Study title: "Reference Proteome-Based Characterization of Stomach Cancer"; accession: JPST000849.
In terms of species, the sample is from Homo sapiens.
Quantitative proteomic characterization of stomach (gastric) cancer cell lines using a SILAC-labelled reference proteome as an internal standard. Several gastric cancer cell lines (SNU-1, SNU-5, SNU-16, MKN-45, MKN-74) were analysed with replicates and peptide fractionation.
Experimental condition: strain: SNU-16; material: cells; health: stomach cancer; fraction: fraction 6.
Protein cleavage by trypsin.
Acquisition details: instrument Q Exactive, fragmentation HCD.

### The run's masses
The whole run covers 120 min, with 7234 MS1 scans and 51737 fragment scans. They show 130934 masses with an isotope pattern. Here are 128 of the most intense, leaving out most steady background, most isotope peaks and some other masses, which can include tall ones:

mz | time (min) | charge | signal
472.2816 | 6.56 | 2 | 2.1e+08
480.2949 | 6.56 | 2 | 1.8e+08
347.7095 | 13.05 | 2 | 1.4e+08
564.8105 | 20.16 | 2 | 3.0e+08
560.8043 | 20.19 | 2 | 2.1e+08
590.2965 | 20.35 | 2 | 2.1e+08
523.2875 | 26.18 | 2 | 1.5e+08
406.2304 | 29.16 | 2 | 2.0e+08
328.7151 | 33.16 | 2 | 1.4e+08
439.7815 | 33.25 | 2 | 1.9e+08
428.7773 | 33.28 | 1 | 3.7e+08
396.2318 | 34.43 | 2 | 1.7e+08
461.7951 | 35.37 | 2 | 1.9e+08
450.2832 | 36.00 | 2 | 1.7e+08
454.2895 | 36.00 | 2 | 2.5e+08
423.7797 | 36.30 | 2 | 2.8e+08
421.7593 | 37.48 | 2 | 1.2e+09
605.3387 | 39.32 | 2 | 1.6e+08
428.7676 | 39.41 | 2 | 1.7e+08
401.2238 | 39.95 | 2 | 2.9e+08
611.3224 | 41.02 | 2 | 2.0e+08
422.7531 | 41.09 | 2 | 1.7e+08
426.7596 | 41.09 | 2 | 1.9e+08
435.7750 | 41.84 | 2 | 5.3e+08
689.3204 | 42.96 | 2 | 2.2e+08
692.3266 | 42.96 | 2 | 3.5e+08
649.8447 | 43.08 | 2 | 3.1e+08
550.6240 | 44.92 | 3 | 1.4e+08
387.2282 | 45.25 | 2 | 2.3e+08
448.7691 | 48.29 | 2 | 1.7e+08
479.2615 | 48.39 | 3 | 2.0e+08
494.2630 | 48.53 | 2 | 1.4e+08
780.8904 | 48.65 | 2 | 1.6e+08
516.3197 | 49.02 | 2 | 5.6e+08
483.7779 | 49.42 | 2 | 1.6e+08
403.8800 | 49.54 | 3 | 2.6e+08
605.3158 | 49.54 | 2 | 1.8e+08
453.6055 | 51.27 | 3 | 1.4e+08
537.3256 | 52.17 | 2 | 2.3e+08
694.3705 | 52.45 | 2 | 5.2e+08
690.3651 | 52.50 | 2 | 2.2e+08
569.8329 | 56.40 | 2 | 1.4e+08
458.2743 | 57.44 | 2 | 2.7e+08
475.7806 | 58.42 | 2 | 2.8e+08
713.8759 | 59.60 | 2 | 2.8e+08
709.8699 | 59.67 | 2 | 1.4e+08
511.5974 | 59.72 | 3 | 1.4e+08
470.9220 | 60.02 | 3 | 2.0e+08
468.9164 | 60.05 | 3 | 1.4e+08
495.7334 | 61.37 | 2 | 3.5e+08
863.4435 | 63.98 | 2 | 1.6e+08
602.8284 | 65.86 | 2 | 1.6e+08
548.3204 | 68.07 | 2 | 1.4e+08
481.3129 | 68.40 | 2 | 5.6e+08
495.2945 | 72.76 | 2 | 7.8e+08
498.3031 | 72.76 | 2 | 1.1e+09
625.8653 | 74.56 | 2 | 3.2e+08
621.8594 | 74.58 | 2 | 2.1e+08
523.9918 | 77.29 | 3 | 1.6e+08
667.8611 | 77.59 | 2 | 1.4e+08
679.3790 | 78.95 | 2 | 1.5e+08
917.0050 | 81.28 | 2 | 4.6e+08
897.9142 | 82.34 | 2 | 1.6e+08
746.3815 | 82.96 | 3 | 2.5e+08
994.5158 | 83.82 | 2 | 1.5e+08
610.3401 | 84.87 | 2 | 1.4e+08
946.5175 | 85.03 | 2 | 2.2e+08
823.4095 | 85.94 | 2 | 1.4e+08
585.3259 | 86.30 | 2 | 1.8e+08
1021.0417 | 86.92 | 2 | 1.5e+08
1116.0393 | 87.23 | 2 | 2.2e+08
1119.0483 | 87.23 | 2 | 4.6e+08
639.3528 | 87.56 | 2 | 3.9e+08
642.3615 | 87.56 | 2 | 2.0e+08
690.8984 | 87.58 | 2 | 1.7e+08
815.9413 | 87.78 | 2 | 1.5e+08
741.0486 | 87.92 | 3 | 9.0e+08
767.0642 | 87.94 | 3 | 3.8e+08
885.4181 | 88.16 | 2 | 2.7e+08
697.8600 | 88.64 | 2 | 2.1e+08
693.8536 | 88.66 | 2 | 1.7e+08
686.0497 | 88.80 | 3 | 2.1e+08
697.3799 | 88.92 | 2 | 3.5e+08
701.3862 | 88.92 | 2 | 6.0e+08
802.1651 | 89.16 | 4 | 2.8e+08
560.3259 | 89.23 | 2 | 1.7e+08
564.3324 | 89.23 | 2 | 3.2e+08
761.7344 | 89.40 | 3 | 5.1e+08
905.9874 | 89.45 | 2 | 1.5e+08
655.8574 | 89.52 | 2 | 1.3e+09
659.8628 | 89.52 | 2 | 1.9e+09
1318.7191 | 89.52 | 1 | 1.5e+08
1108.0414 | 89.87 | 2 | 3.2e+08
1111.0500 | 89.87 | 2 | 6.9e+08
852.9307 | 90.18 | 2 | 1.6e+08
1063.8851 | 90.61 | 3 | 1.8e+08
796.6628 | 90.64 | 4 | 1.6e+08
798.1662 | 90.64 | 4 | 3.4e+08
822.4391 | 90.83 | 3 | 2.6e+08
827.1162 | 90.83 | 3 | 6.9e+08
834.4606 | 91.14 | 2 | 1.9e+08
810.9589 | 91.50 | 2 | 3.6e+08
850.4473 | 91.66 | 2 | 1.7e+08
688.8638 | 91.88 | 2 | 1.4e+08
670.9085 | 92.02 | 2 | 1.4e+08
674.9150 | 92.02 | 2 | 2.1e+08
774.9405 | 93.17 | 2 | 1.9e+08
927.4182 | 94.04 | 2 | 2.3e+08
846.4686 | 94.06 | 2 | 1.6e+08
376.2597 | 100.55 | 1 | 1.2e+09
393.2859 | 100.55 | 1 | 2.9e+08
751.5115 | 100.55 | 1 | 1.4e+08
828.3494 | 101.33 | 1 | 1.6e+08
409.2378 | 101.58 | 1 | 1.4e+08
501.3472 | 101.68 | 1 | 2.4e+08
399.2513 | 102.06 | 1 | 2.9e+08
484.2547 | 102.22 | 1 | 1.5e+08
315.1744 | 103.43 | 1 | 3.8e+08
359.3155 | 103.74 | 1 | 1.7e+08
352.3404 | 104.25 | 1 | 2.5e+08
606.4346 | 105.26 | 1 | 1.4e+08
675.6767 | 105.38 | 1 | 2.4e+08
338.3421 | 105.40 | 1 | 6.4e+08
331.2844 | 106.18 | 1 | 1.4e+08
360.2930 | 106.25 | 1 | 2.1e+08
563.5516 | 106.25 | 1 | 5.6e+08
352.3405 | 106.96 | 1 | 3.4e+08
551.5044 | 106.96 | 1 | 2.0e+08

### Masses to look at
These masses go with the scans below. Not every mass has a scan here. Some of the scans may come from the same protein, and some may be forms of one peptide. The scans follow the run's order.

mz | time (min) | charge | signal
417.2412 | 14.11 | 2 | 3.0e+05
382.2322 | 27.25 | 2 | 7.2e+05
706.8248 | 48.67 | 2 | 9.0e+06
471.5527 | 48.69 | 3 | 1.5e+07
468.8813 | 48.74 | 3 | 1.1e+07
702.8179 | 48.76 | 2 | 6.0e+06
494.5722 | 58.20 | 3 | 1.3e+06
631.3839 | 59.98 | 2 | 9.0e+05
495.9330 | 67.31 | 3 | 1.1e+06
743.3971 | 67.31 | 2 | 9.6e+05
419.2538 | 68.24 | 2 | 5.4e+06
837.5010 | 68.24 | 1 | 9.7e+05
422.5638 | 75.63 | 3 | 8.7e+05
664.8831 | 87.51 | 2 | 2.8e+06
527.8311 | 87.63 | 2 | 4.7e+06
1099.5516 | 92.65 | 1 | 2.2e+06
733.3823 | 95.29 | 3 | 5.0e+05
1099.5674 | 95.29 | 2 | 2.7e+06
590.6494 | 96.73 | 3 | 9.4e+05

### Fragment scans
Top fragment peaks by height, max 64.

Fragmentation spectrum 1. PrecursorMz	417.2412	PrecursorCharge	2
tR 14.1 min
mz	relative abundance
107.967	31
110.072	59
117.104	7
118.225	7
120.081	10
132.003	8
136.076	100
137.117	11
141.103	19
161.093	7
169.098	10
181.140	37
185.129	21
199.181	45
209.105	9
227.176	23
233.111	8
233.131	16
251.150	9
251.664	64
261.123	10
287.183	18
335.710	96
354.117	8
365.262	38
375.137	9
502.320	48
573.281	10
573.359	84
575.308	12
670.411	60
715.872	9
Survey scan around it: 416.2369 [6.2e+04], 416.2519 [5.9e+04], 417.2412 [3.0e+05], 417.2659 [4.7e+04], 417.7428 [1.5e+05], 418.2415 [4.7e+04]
Ranking: {"YPAHLAR[+6.0201]": "firm"}
Fragment matches: [(181.140, "y1+"), (365.262, "y3+"), (502.320, "y4+"), (251.664, "y4++"), (573.359, "y5+"), (287.183, "y5++"), (670.411, "y6+"), (335.710, "y6++"), (261.123, "b2+"), (233.131, "a2+"), (141.103, "int PA-CO"), (169.098, "int PA"), (185.129, "int LA"), (209.105, "int AH"), (251.150, "int HL"), (110.072, "imm. H"), (136.076, "imm. Y")]

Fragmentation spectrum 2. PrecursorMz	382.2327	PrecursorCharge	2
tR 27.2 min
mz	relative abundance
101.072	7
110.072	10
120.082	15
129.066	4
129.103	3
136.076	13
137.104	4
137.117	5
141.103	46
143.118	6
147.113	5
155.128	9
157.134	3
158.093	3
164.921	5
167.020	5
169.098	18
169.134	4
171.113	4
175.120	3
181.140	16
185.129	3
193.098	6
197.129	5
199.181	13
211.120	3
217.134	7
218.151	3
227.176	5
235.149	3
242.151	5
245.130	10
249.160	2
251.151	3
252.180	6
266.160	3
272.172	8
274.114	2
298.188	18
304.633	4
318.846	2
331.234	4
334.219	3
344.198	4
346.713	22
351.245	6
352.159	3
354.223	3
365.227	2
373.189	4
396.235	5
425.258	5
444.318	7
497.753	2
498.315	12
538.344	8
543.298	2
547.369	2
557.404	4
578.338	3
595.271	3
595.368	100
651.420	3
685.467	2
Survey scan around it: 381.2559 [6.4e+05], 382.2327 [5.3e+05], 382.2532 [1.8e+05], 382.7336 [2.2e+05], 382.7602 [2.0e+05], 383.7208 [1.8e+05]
Ranking: {"APPFVAR[+6.0201]": "firm"}
Fragment matches: [(181.140, "y1+"), (252.180, "y2+"), (351.245, "y3+"), (498.315, "y4+"), (595.368, "y5+"), (298.188, "y5++"), (346.713, "y6++"), (169.098, "b2+"), (235.149, "y2-NH3+"), (334.219, "y3-NH3+"), (578.338, "y5-NH3+"), (141.103, "a2+"), (143.118, "int VA-CO"), (171.113, "int VA"), (217.134, "int PF-CO"), (245.130, "int PF"), (344.198, "int PFV"), (120.082, "imm. F")]

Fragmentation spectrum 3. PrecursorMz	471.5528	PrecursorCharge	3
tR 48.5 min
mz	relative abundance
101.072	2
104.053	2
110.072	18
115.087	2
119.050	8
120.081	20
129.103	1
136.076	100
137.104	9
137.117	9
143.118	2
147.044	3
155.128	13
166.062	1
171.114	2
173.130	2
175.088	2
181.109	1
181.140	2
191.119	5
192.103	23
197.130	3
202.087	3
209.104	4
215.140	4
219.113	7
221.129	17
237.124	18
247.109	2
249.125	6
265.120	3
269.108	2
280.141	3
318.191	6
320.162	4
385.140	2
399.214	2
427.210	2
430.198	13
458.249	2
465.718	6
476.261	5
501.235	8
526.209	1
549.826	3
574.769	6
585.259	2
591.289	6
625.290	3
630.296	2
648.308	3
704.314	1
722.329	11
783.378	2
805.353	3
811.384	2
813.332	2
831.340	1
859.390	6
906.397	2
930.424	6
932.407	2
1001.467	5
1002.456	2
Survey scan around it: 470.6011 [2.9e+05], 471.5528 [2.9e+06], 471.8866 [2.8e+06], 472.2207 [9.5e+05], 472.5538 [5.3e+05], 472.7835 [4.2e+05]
Ranking: {"YTFAAHMDGTYK[+8.0142]": "firm"}
Fragment matches: [(155.128, "y1+"), (318.191, "y2+"), (476.261, "y4+"), (591.289, "y5+"), (722.329, "y6+"), (859.390, "y7+"), (430.198, "y7++"), (930.424, "y8+"), (465.718, "y8++"), (1001.467, "y9+"), (501.235, "y9++"), (574.769, "y10++"), (625.290, "y11++"), (265.120, "b2+"), (137.117, "y1-H2O+"), (458.249, "y4-H2O+"), (704.314, "y6-H2O+"), (247.109, "b2-H2O+"), (237.124, "a2+"), (181.109, "int AH-CO"), (191.119, "int FA-CO"), (209.104, "int AH"), (219.113, "int FA"), (221.129, "int TF-CO"), (249.125, "int TF"), (269.108, "int HM"), (280.141, "int AAH"), (320.162, "int TFA"), (427.210, "int FAAH"), (104.053, "imm. M"), (110.072, "imm. H"), (120.081, "imm. F"), (136.076, "imm. Y")]

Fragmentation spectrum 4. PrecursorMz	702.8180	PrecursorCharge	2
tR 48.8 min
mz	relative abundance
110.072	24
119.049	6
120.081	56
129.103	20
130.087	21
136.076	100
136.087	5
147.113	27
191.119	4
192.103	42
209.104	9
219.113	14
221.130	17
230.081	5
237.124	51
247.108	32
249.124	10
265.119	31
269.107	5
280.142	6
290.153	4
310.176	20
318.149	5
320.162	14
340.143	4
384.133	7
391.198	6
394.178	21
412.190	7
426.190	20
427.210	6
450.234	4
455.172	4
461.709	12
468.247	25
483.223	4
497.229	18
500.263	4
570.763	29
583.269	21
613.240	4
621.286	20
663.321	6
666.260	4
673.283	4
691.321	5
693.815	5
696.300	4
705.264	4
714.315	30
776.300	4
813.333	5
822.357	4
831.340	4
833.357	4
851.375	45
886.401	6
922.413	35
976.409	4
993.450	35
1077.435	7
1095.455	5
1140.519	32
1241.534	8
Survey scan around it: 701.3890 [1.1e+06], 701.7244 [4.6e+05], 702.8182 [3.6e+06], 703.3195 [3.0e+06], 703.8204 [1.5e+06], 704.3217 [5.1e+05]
Compared with scan 3, this peptide measures about 8.02 Da lighter. Shared peaks include scan 3's b2+. Shifted by that mass: that scan's y1+ to 147.113, y2+ to 310.176, y4+ to 468.247, y5+ to 583.269, y6+ to 714.315.
Ranking: {"YTFAAHMDGTYK": "firm"}
Fragment matches: [(147.113, "y1+"), (310.176, "y2+"), (468.247, "y4+"), (583.269, "y5+"), (714.315, "y6+"), (851.375, "y7+"), (426.190, "y7++"), (922.413, "y8+"), (461.709, "y8++"), (993.450, "y9+"), (497.229, "y9++"), (1140.519, "y10+"), (570.763, "y10++"), (621.286, "y11++"), (265.119, "b2+"), (412.190, "b3+"), (483.223, "b4+"), (691.321, "b6+"), (822.357, "b7+"), (1095.455, "b10+"), (129.103, "y1-H2O+"), (130.087, "y1-NH3+"), (450.234, "y4-H2O+"), (696.300, "y6-H2O+"), (833.357, "y7-H2O+"), (247.108, "b2-H2O+"), (394.178, "b3-H2O+"), (976.409, "b9-H2O+"), (237.124, "a2+"), (693.815, "p-H2O++"), (191.119, "int FA-CO"), (209.104, "int AH"), (219.113, "int FA"), (221.130, "int TF-CO"), (249.124, "int TF"), (269.107, "int HM"), (280.142, "int AAH"), (290.153, "int FAA"), (320.162, "int TFA"), (340.143, "int AHM"), (384.133, "int HMD"), (391.198, "int TFAA"), (427.210, "int FAAH"), (455.172, "int AHMD"), (110.072, "imm. H"), (120.081, "imm. F"), (136.076, "imm. Y")]

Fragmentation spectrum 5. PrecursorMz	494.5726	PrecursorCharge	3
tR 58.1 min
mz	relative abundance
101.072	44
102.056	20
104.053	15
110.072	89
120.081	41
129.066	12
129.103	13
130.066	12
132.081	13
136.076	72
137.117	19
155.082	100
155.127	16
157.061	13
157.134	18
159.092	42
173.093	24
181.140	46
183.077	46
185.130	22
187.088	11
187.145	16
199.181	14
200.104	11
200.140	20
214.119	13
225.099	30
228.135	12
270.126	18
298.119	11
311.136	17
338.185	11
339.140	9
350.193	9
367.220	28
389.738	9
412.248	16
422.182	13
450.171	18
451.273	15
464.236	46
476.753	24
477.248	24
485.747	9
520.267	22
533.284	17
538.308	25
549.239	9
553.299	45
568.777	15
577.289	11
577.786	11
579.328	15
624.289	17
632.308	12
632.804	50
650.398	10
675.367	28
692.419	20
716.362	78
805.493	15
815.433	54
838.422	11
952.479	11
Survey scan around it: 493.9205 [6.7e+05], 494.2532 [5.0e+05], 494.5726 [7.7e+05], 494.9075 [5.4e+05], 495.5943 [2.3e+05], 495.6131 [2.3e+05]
Ranking: {"EAQNSHVYWWR[+6.0201]": "firm"}
Fragment matches: [(181.140, "y1+"), (367.220, "y2+"), (553.299, "y3+"), (716.362, "y4+"), (815.433, "y5+"), (476.753, "y6++"), (520.267, "y7++"), (577.289, "y8++"), (350.193, "y2-NH3+"), (568.777, "y8-NH3++"), (632.308, "y9-H2O++"), (632.804, "y9-NH3++"), (183.077, "b2-H2O+"), (311.136, "b3-H2O+"), (102.056, "a1+"), (173.093, "a2+"), (200.104, "int AQ"), (225.099, "int SH"), (339.140, "int NSH"), (101.072, "imm. Q"), (110.072, "imm. H"), (136.076, "imm. Y"), (159.092, "imm. W"), (577.786, "y8++ M+1")]

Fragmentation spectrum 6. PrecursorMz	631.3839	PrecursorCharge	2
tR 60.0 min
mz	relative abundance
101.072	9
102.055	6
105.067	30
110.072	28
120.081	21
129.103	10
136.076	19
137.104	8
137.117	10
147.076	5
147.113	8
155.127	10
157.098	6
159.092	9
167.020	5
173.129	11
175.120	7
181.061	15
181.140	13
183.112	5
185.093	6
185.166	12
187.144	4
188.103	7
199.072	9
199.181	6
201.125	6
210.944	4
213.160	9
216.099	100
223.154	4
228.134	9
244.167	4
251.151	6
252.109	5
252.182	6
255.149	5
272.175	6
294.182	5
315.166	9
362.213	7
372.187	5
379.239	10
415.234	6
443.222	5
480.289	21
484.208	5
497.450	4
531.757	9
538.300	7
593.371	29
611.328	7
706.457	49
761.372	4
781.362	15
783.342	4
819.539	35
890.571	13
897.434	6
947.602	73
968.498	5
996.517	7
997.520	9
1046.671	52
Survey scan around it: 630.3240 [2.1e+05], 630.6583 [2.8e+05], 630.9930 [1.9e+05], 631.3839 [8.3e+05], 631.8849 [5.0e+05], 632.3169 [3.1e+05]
Ranking: {"SQVGAIIITPTR[+6.0201]": "firm"}
Fragment matches: [(181.140, "y1+"), (379.239, "y3+"), (480.289, "y4+"), (593.371, "y5+"), (706.457, "y6+"), (819.539, "y7+"), (890.571, "y8+"), (947.602, "y9+"), (1046.671, "y10+"), (216.099, "b2+"), (315.166, "b3+"), (372.187, "b4+"), (443.222, "b5+"), (362.213, "y3-NH3+"), (199.072, "b2-NH3+"), (538.300, "b6-H2O+"), (188.103, "a2+"), (129.103, "int VG-CO"), (157.098, "int VG"), (228.134, "int QV"), (101.072, "imm. Q")]

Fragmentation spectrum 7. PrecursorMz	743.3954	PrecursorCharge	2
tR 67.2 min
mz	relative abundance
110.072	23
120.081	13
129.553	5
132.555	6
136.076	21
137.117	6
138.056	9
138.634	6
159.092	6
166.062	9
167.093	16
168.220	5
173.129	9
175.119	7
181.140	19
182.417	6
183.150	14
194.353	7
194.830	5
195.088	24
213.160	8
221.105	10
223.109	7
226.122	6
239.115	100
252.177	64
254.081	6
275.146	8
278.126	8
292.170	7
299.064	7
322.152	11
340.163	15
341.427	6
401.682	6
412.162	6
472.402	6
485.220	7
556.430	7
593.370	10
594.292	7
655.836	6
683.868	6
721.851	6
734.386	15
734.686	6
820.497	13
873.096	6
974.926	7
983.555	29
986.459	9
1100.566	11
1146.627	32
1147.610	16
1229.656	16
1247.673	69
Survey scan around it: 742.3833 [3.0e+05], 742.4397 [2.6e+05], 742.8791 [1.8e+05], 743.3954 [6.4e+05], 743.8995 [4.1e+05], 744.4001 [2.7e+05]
Ranking: {"THTYYQVLIDAR[+6.0201]": "firm"}
Fragment matches: [(181.140, "y1+"), (252.177, "y2+"), (593.370, "y5+"), (820.497, "y7+"), (983.555, "y8+"), (1146.627, "y9+"), (1247.673, "y10+"), (239.115, "b2+"), (340.163, "b3+"), (1229.656, "y10-H2O+"), (683.868, "y11-H2O++"), (221.105, "b2-H2O+"), (322.152, "b3-H2O+"), (485.220, "b4-H2O+"), (734.386, "p-H2O++"), (213.160, "int VL"), (110.072, "imm. H"), (136.076, "imm. Y")]

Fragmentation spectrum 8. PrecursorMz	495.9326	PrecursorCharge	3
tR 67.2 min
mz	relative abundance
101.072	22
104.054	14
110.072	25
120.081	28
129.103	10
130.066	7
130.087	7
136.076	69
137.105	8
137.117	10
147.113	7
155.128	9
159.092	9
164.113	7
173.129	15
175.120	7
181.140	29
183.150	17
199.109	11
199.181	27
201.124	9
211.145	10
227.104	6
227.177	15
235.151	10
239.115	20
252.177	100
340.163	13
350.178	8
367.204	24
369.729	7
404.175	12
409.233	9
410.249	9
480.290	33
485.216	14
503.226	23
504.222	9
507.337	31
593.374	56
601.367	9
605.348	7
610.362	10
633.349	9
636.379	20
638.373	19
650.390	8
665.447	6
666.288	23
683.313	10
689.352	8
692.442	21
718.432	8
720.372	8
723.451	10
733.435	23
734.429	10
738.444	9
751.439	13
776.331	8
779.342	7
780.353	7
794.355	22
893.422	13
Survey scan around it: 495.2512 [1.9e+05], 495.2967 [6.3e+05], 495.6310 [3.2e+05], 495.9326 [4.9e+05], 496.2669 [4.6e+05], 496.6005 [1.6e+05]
Same neutral mass as scan 7, at another charge and at about the same time. Recurring here: scan 7's b2+, b3+, y1+, y2+ and y5+.
Ranking: {"THTYYQVLIDAR[+6.0201]": "firm"}
Fragment matches: [(181.140, "y1+"), (252.177, "y2+"), (367.204, "y3+"), (480.290, "y4+"), (593.374, "y5+"), (692.442, "y6+"), (239.115, "b2+"), (340.163, "b3+"), (503.226, "b4+"), (666.288, "b5+"), (794.355, "b6+"), (893.422, "b7+"), (164.113, "y1-NH3+"), (235.151, "y2-NH3+"), (350.178, "y3-NH3+"), (485.216, "b4-H2O+"), (199.181, "int LI-CO"), (227.177, "int LI"), (101.072, "imm. Q"), (110.072, "imm. H"), (136.076, "imm. Y")]

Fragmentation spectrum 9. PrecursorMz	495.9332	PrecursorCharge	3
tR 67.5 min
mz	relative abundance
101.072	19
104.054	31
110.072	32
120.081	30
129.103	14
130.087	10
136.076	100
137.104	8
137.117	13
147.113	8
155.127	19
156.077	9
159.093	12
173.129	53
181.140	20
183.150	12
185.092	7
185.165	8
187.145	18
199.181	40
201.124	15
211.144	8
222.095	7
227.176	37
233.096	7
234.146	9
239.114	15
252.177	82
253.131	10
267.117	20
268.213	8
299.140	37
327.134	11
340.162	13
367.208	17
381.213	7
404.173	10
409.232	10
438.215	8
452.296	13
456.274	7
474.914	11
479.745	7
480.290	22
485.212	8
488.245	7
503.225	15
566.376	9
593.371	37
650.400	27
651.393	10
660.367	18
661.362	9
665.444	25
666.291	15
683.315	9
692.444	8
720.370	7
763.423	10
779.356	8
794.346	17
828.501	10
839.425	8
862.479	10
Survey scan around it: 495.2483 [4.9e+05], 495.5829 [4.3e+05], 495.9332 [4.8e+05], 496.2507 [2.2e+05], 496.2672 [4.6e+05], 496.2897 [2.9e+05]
Same neutral mass as scan 7, at another charge and at about the same time. Shared peaks include that scan's b2+, b3+, y1+, y2+ and y5+.
Ranking: {"THTYYQVLIDAR[+6.0201]": "firm"}
Fragment matches: [(181.140, "y1+"), (252.177, "y2+"), (367.208, "y3+"), (480.290, "y4+"), (593.371, "y5+"), (692.444, "y6+"), (239.114, "b2+"), (340.162, "b3+"), (503.225, "b4+"), (666.291, "b5+"), (794.346, "b6+"), (485.212, "b4-H2O+"), (438.215, "b7-H2O++"), (101.072, "imm. Q"), (110.072, "imm. H"), (136.076, "imm. Y")]

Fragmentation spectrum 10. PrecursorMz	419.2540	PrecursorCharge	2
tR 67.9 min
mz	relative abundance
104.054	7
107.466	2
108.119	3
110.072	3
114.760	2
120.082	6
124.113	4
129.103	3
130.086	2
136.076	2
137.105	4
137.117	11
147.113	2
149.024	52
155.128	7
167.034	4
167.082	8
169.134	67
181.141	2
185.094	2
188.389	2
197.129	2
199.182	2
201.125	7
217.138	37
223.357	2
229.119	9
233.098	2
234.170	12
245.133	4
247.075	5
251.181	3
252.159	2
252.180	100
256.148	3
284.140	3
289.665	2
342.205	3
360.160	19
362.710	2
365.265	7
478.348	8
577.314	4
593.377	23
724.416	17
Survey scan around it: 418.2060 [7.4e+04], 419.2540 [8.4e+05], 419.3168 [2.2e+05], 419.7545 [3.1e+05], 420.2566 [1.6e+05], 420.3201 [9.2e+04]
Ranking: {"LMDLLPK[+8.0142]": "good"}
Fragment matches: [(155.128, "y1+"), (252.180, "y2+"), (365.265, "y3+"), (478.348, "y4+"), (593.377, "y5+"), (724.416, "y6+"), (362.710, "y6++"), (245.133, "b2+"), (360.160, "b3+"), (137.117, "y1-H2O+"), (234.170, "y2-H2O+"), (217.138, "a2+"), (201.125, "int DL-CO"), (229.119, "int DL"), (247.075, "int MD"), (342.205, "int DLL"), (104.054, "imm. M")]

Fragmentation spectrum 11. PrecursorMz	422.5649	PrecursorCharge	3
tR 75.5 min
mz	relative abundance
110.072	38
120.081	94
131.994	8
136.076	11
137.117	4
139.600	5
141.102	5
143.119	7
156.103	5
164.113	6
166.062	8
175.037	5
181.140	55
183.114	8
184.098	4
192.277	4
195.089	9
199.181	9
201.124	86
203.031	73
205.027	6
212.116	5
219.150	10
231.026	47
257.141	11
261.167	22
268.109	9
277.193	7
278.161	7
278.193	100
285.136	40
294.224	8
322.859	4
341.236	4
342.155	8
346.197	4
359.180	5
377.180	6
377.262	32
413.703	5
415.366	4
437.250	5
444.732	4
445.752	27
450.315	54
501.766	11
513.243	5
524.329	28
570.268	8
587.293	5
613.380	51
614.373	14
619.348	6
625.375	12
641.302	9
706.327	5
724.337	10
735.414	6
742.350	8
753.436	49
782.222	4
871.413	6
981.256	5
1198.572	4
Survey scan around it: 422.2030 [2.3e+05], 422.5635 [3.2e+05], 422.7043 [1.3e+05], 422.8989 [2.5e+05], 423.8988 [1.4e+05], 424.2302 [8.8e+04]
Ranking: {"DLFHGATFVPR[+6.0201]": "firm"}
Fragment matches: [(181.140, "y1+"), (278.193, "y2+"), (139.600, "y2++"), (377.262, "y3+"), (524.329, "y4+"), (625.375, "y5+"), (753.436, "y7+"), (445.752, "y8++"), (513.243, "b4+"), (570.268, "b5+"), (641.302, "b6+"), (742.350, "b7+"), (164.113, "y1-NH3+"), (261.167, "y2-NH3+"), (724.337, "b7-H2O+"), (871.413, "b8-H2O+"), (201.124, "a2+"), (195.089, "int HG"), (257.141, "int FH-CO"), (285.136, "int FH"), (342.155, "int FHG"), (377.180, "int GATF"), (110.072, "imm. H"), (120.081, "imm. F")]

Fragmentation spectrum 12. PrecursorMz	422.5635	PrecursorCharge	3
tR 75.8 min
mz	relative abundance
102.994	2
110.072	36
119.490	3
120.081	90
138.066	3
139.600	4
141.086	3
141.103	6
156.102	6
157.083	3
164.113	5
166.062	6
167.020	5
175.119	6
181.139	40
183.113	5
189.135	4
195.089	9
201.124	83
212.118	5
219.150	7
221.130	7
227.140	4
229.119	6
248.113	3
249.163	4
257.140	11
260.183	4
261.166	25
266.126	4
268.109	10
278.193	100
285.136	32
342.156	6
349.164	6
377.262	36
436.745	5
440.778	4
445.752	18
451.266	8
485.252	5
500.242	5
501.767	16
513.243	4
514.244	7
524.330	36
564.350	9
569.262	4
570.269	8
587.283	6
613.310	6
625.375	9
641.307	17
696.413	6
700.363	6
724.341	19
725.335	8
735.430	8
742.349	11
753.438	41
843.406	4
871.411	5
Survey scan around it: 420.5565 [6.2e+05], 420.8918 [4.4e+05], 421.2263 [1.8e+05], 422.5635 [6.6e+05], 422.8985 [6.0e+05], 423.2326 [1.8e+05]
Same precursor as scan 11 and at about the same time. The peaks in common include scan 11's y1+, y2+, y2++, y3+, y4+, y5+, y7+ and y8++.
Ranking: {"DLFHGATFVPR[+6.0201]": "firm"}
Fragment matches: [(181.139, "y1+"), (278.193, "y2+"), (139.600, "y2++"), (377.262, "y3+"), (189.135, "y3++"), (524.330, "y4+"), (625.375, "y5+"), (696.413, "y6+"), (753.438, "y7+"), (445.752, "y8++"), (229.119, "b2+"), (513.243, "b4+"), (570.269, "b5+"), (641.307, "b6+"), (742.349, "b7+"), (164.113, "y1-NH3+"), (260.183, "y2-H2O+"), (261.166, "y2-NH3+"), (735.430, "y7-H2O+"), (436.745, "y8-H2O++"), (724.341, "b7-H2O+"), (871.411, "b8-H2O+"), (201.124, "a2+"), (485.252, "a4+"), (613.310, "a6+"), (195.089, "int HG"), (257.140, "int FH-CO"), (266.126, "int HGA"), (285.136, "int FH"), (342.156, "int FHG"), (110.072, "imm. H"), (120.081, "imm. F")]

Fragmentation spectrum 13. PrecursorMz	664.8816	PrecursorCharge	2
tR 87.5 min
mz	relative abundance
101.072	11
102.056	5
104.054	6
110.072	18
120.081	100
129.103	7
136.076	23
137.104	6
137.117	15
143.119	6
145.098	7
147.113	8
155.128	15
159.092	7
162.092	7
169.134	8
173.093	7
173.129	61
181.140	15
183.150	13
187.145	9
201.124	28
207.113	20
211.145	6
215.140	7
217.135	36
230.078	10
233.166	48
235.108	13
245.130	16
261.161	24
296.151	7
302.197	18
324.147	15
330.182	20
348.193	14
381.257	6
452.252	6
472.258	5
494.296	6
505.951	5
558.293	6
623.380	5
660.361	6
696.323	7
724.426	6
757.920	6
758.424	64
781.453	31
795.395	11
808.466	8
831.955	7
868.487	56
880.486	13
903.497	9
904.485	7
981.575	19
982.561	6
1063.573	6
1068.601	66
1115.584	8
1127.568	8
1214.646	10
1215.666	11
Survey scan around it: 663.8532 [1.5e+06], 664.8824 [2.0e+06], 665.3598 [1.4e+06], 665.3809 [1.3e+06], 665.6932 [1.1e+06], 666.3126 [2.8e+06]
Ranking: {"IFSLSGTLETVR[+6.0201]": "firm"}
Fragment matches: [(181.140, "y1+"), (381.257, "y3+"), (623.380, "y5+"), (724.426, "y6+"), (781.453, "y7+"), (868.487, "y8+"), (981.575, "y9+"), (1068.601, "y10+"), (1215.666, "y11+"), (261.161, "b2+"), (348.193, "b3+"), (330.182, "b3-H2O+"), (233.166, "a2+"), (173.129, "int SL-CO"), (187.145, "int TL-CO"), (201.124, "int SL"), (207.113, "int FS-CO"), (215.140, "int TL"), (235.108, "int FS"), (102.056, "imm. E"), (120.081, "imm. F")]

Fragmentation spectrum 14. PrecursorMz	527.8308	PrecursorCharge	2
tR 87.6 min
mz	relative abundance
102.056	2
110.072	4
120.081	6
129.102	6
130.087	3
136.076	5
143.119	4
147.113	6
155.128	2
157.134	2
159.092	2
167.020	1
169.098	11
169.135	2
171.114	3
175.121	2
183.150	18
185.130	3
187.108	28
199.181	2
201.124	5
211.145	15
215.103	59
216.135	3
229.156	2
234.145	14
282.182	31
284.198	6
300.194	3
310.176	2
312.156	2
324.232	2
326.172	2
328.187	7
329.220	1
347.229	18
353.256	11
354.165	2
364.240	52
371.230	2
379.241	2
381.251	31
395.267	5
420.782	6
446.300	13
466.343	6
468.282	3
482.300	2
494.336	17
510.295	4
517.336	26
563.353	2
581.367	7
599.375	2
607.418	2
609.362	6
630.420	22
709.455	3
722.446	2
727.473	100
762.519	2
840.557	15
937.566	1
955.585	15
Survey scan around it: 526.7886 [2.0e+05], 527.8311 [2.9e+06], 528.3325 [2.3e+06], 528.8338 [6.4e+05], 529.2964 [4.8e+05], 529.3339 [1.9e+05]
Ranking: {"VDLPLAVLSK": "firm"}
Fragment matches: [(147.113, "y1+"), (234.145, "y2+"), (347.229, "y3+"), (446.300, "y4+"), (517.336, "y5+"), (630.420, "y6+"), (727.473, "y7+"), (364.240, "y7++"), (840.557, "y8+"), (420.782, "y8++"), (955.585, "y9+"), (215.103, "b2+"), (328.187, "b3+"), (609.362, "b6+"), (129.102, "y1-H2O+"), (130.087, "y1-NH3+"), (216.135, "y2-H2O+"), (329.220, "y3-H2O+"), (709.455, "y7-H2O+"), (937.566, "y9-H2O+"), (310.176, "b3-H2O+"), (187.108, "a2+"), (300.194, "a3+"), (581.367, "a6+"), (143.119, "int AV-CO"), (157.134, "int LA-CO"), (171.114, "int AV"), (183.150, "int LP-CO"), (185.130, "int LA"), (201.124, "int LS"), (211.145, "int LP"), (282.182, "int PLA"), (284.198, "int LAV"), (324.232, "int LPL"), (326.172, "int DLP"), (371.230, "int AVLS"), (381.251, "int PLAV"), (395.267, "int LPLA"), (494.336, "int PLAVL")]

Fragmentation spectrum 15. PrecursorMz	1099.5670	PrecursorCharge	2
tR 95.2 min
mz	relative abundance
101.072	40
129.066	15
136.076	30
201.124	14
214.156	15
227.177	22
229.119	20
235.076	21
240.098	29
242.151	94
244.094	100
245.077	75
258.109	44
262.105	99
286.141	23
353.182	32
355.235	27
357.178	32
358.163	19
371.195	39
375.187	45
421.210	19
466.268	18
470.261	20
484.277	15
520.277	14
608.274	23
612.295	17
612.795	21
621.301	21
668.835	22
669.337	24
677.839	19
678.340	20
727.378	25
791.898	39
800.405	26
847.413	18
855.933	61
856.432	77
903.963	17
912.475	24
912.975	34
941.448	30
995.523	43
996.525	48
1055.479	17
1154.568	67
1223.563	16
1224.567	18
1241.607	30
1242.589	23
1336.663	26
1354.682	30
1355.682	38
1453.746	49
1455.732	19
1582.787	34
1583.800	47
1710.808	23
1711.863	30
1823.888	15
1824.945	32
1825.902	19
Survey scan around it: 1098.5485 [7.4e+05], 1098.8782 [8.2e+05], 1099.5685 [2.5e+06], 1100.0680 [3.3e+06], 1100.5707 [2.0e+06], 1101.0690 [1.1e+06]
Ranking: {"IGDYVQQHGGVSLVEQLLQD": "firm"}
Fragment matches: [(262.105, "y2+"), (375.187, "y3+"), (286.141, "b3+"), (941.448, "b8+"), (1055.479, "b10+"), (1154.568, "b11+"), (1241.607, "b12+"), (621.301, "b12++"), (1354.682, "b13+"), (677.839, "b13++"), (1453.746, "b14+"), (727.378, "b14++"), (1582.787, "b15+"), (791.898, "b15++"), (855.933, "b16++"), (912.475, "b17++"), (244.094, "y2-H2O+"), (245.077, "y2-NH3+"), (357.178, "y3-H2O+"), (358.163, "y3-NH3+"), (470.261, "y4-H2O+"), (1224.567, "b12-NH3+"), (612.295, "b12-H2O++"), (612.795, "b12-NH3++"), (1336.663, "b13-H2O+"), (668.835, "b13-H2O++"), (669.337, "b13-NH3++"), (847.413, "b16-NH3++"), (903.963, "b17-NH3++"), (201.124, "int SL"), (214.156, "int QL-CO"), (227.177, "int LL"), (229.119, "int VE"), (240.098, "int EQ-H2O"), (242.151, "int QL"), (258.109, "int EQ"), (353.182, "int EQL-H2O"), (355.235, "int QLL"), (371.195, "int EQL"), (484.277, "int EQLL"), (101.072, "imm. Q"), (136.076, "imm. Y"), (678.340, "b13++ M+1"), (856.432, "b16++ M+1"), (912.975, "b17++ M+1"), (1355.682, "b13+ M+1"), (1583.800, "b15+ M+1")]

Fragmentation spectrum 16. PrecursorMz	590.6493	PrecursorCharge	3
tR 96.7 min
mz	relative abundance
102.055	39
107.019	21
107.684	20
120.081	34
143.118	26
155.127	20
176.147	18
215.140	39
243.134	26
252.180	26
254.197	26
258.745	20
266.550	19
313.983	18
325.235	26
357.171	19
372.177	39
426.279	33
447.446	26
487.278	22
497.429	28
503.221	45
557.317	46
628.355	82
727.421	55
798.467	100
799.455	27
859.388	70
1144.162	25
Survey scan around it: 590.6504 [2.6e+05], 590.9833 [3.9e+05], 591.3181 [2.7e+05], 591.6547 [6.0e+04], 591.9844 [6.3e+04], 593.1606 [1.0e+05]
Ranking: {"LEEMINELAVAMTAVK[+8.0142]": "firm"}
Fragment matches: [(155.127, "y1+"), (254.197, "y2+"), (325.235, "y3+"), (426.279, "y4+"), (557.317, "y5+"), (628.355, "y6+"), (727.421, "y7+"), (798.467, "y8+"), (243.134, "b2+"), (372.177, "b3+"), (503.221, "b4+"), (859.388, "b7+"), (215.140, "a2+"), (102.055, "imm. E")]

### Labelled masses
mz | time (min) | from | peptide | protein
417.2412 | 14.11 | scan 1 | YPAHLAR[+6.0201] | DCTPP1
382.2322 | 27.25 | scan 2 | APPFVAR[+6.0201] | POLDIP2
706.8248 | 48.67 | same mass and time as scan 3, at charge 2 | YTFAAHMDGTYK[+8.0142] | TMED2
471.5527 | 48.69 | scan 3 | YTFAAHMDGTYK[+8.0142] | TMED2
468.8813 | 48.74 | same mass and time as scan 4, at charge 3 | YTFAAHMDGTYK | TMED2
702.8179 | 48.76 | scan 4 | YTFAAHMDGTYK | TMED2
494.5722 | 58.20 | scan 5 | EAQNSHVYWWR[+6.0201] | POLDIP2
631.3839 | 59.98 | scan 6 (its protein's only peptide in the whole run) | SQVGAIIITPTR[+6.0201] | DDX55 (rests on one peptide)
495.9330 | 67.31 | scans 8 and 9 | THTYYQVLIDAR[+6.0201] | POLDIP2
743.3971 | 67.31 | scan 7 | THTYYQVLIDAR[+6.0201] | POLDIP2
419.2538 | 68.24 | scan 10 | LMDLLPK[+8.0142] | CPSF6 (or a close relative)
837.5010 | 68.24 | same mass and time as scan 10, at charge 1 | LMDLLPK[+8.0142] | CPSF6 (or a close relative)
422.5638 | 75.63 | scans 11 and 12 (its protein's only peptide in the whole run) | DLFHGATFVPR[+6.0201] | MRPL38 (rests on one peptide)
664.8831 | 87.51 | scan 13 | IFSLSGTLETVR[+6.0201] | POLDIP2
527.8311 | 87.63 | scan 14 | VDLPLAVLSK | DCTPP1
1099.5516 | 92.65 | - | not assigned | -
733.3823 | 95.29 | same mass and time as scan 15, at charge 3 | IGDYVQQHGGVSLVEQLLQD | HARS1
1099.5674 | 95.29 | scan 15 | IGDYVQQHGGVSLVEQLLQD | HARS1
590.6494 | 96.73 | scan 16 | LEEMINELAVAMTAVK[+8.0142] | TMED2

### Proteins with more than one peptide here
- Scans 1 and 14: 2 peptides of dCTP pyrophosphatase 1 (DCTPP1, Q9H773). These scans cover residues 112-121 and 129-135 of its 170 residues.
- Scans 2, 5, 7, 8, 9 and 13: 4 peptides of Polymerase delta-interacting protein 2 (POLDIP2, Q9Y2S7). These scans cover residues 130-141, 208-214, 254-264 and 286-297 of its 368 residues.
- Scans 3, 4 and 16: 2 peptides of Transmembrane emp24 domain-containing protein 2 (TMED2, Q15363). These scans cover residues 80-91 and 130-145 of its 201 residues.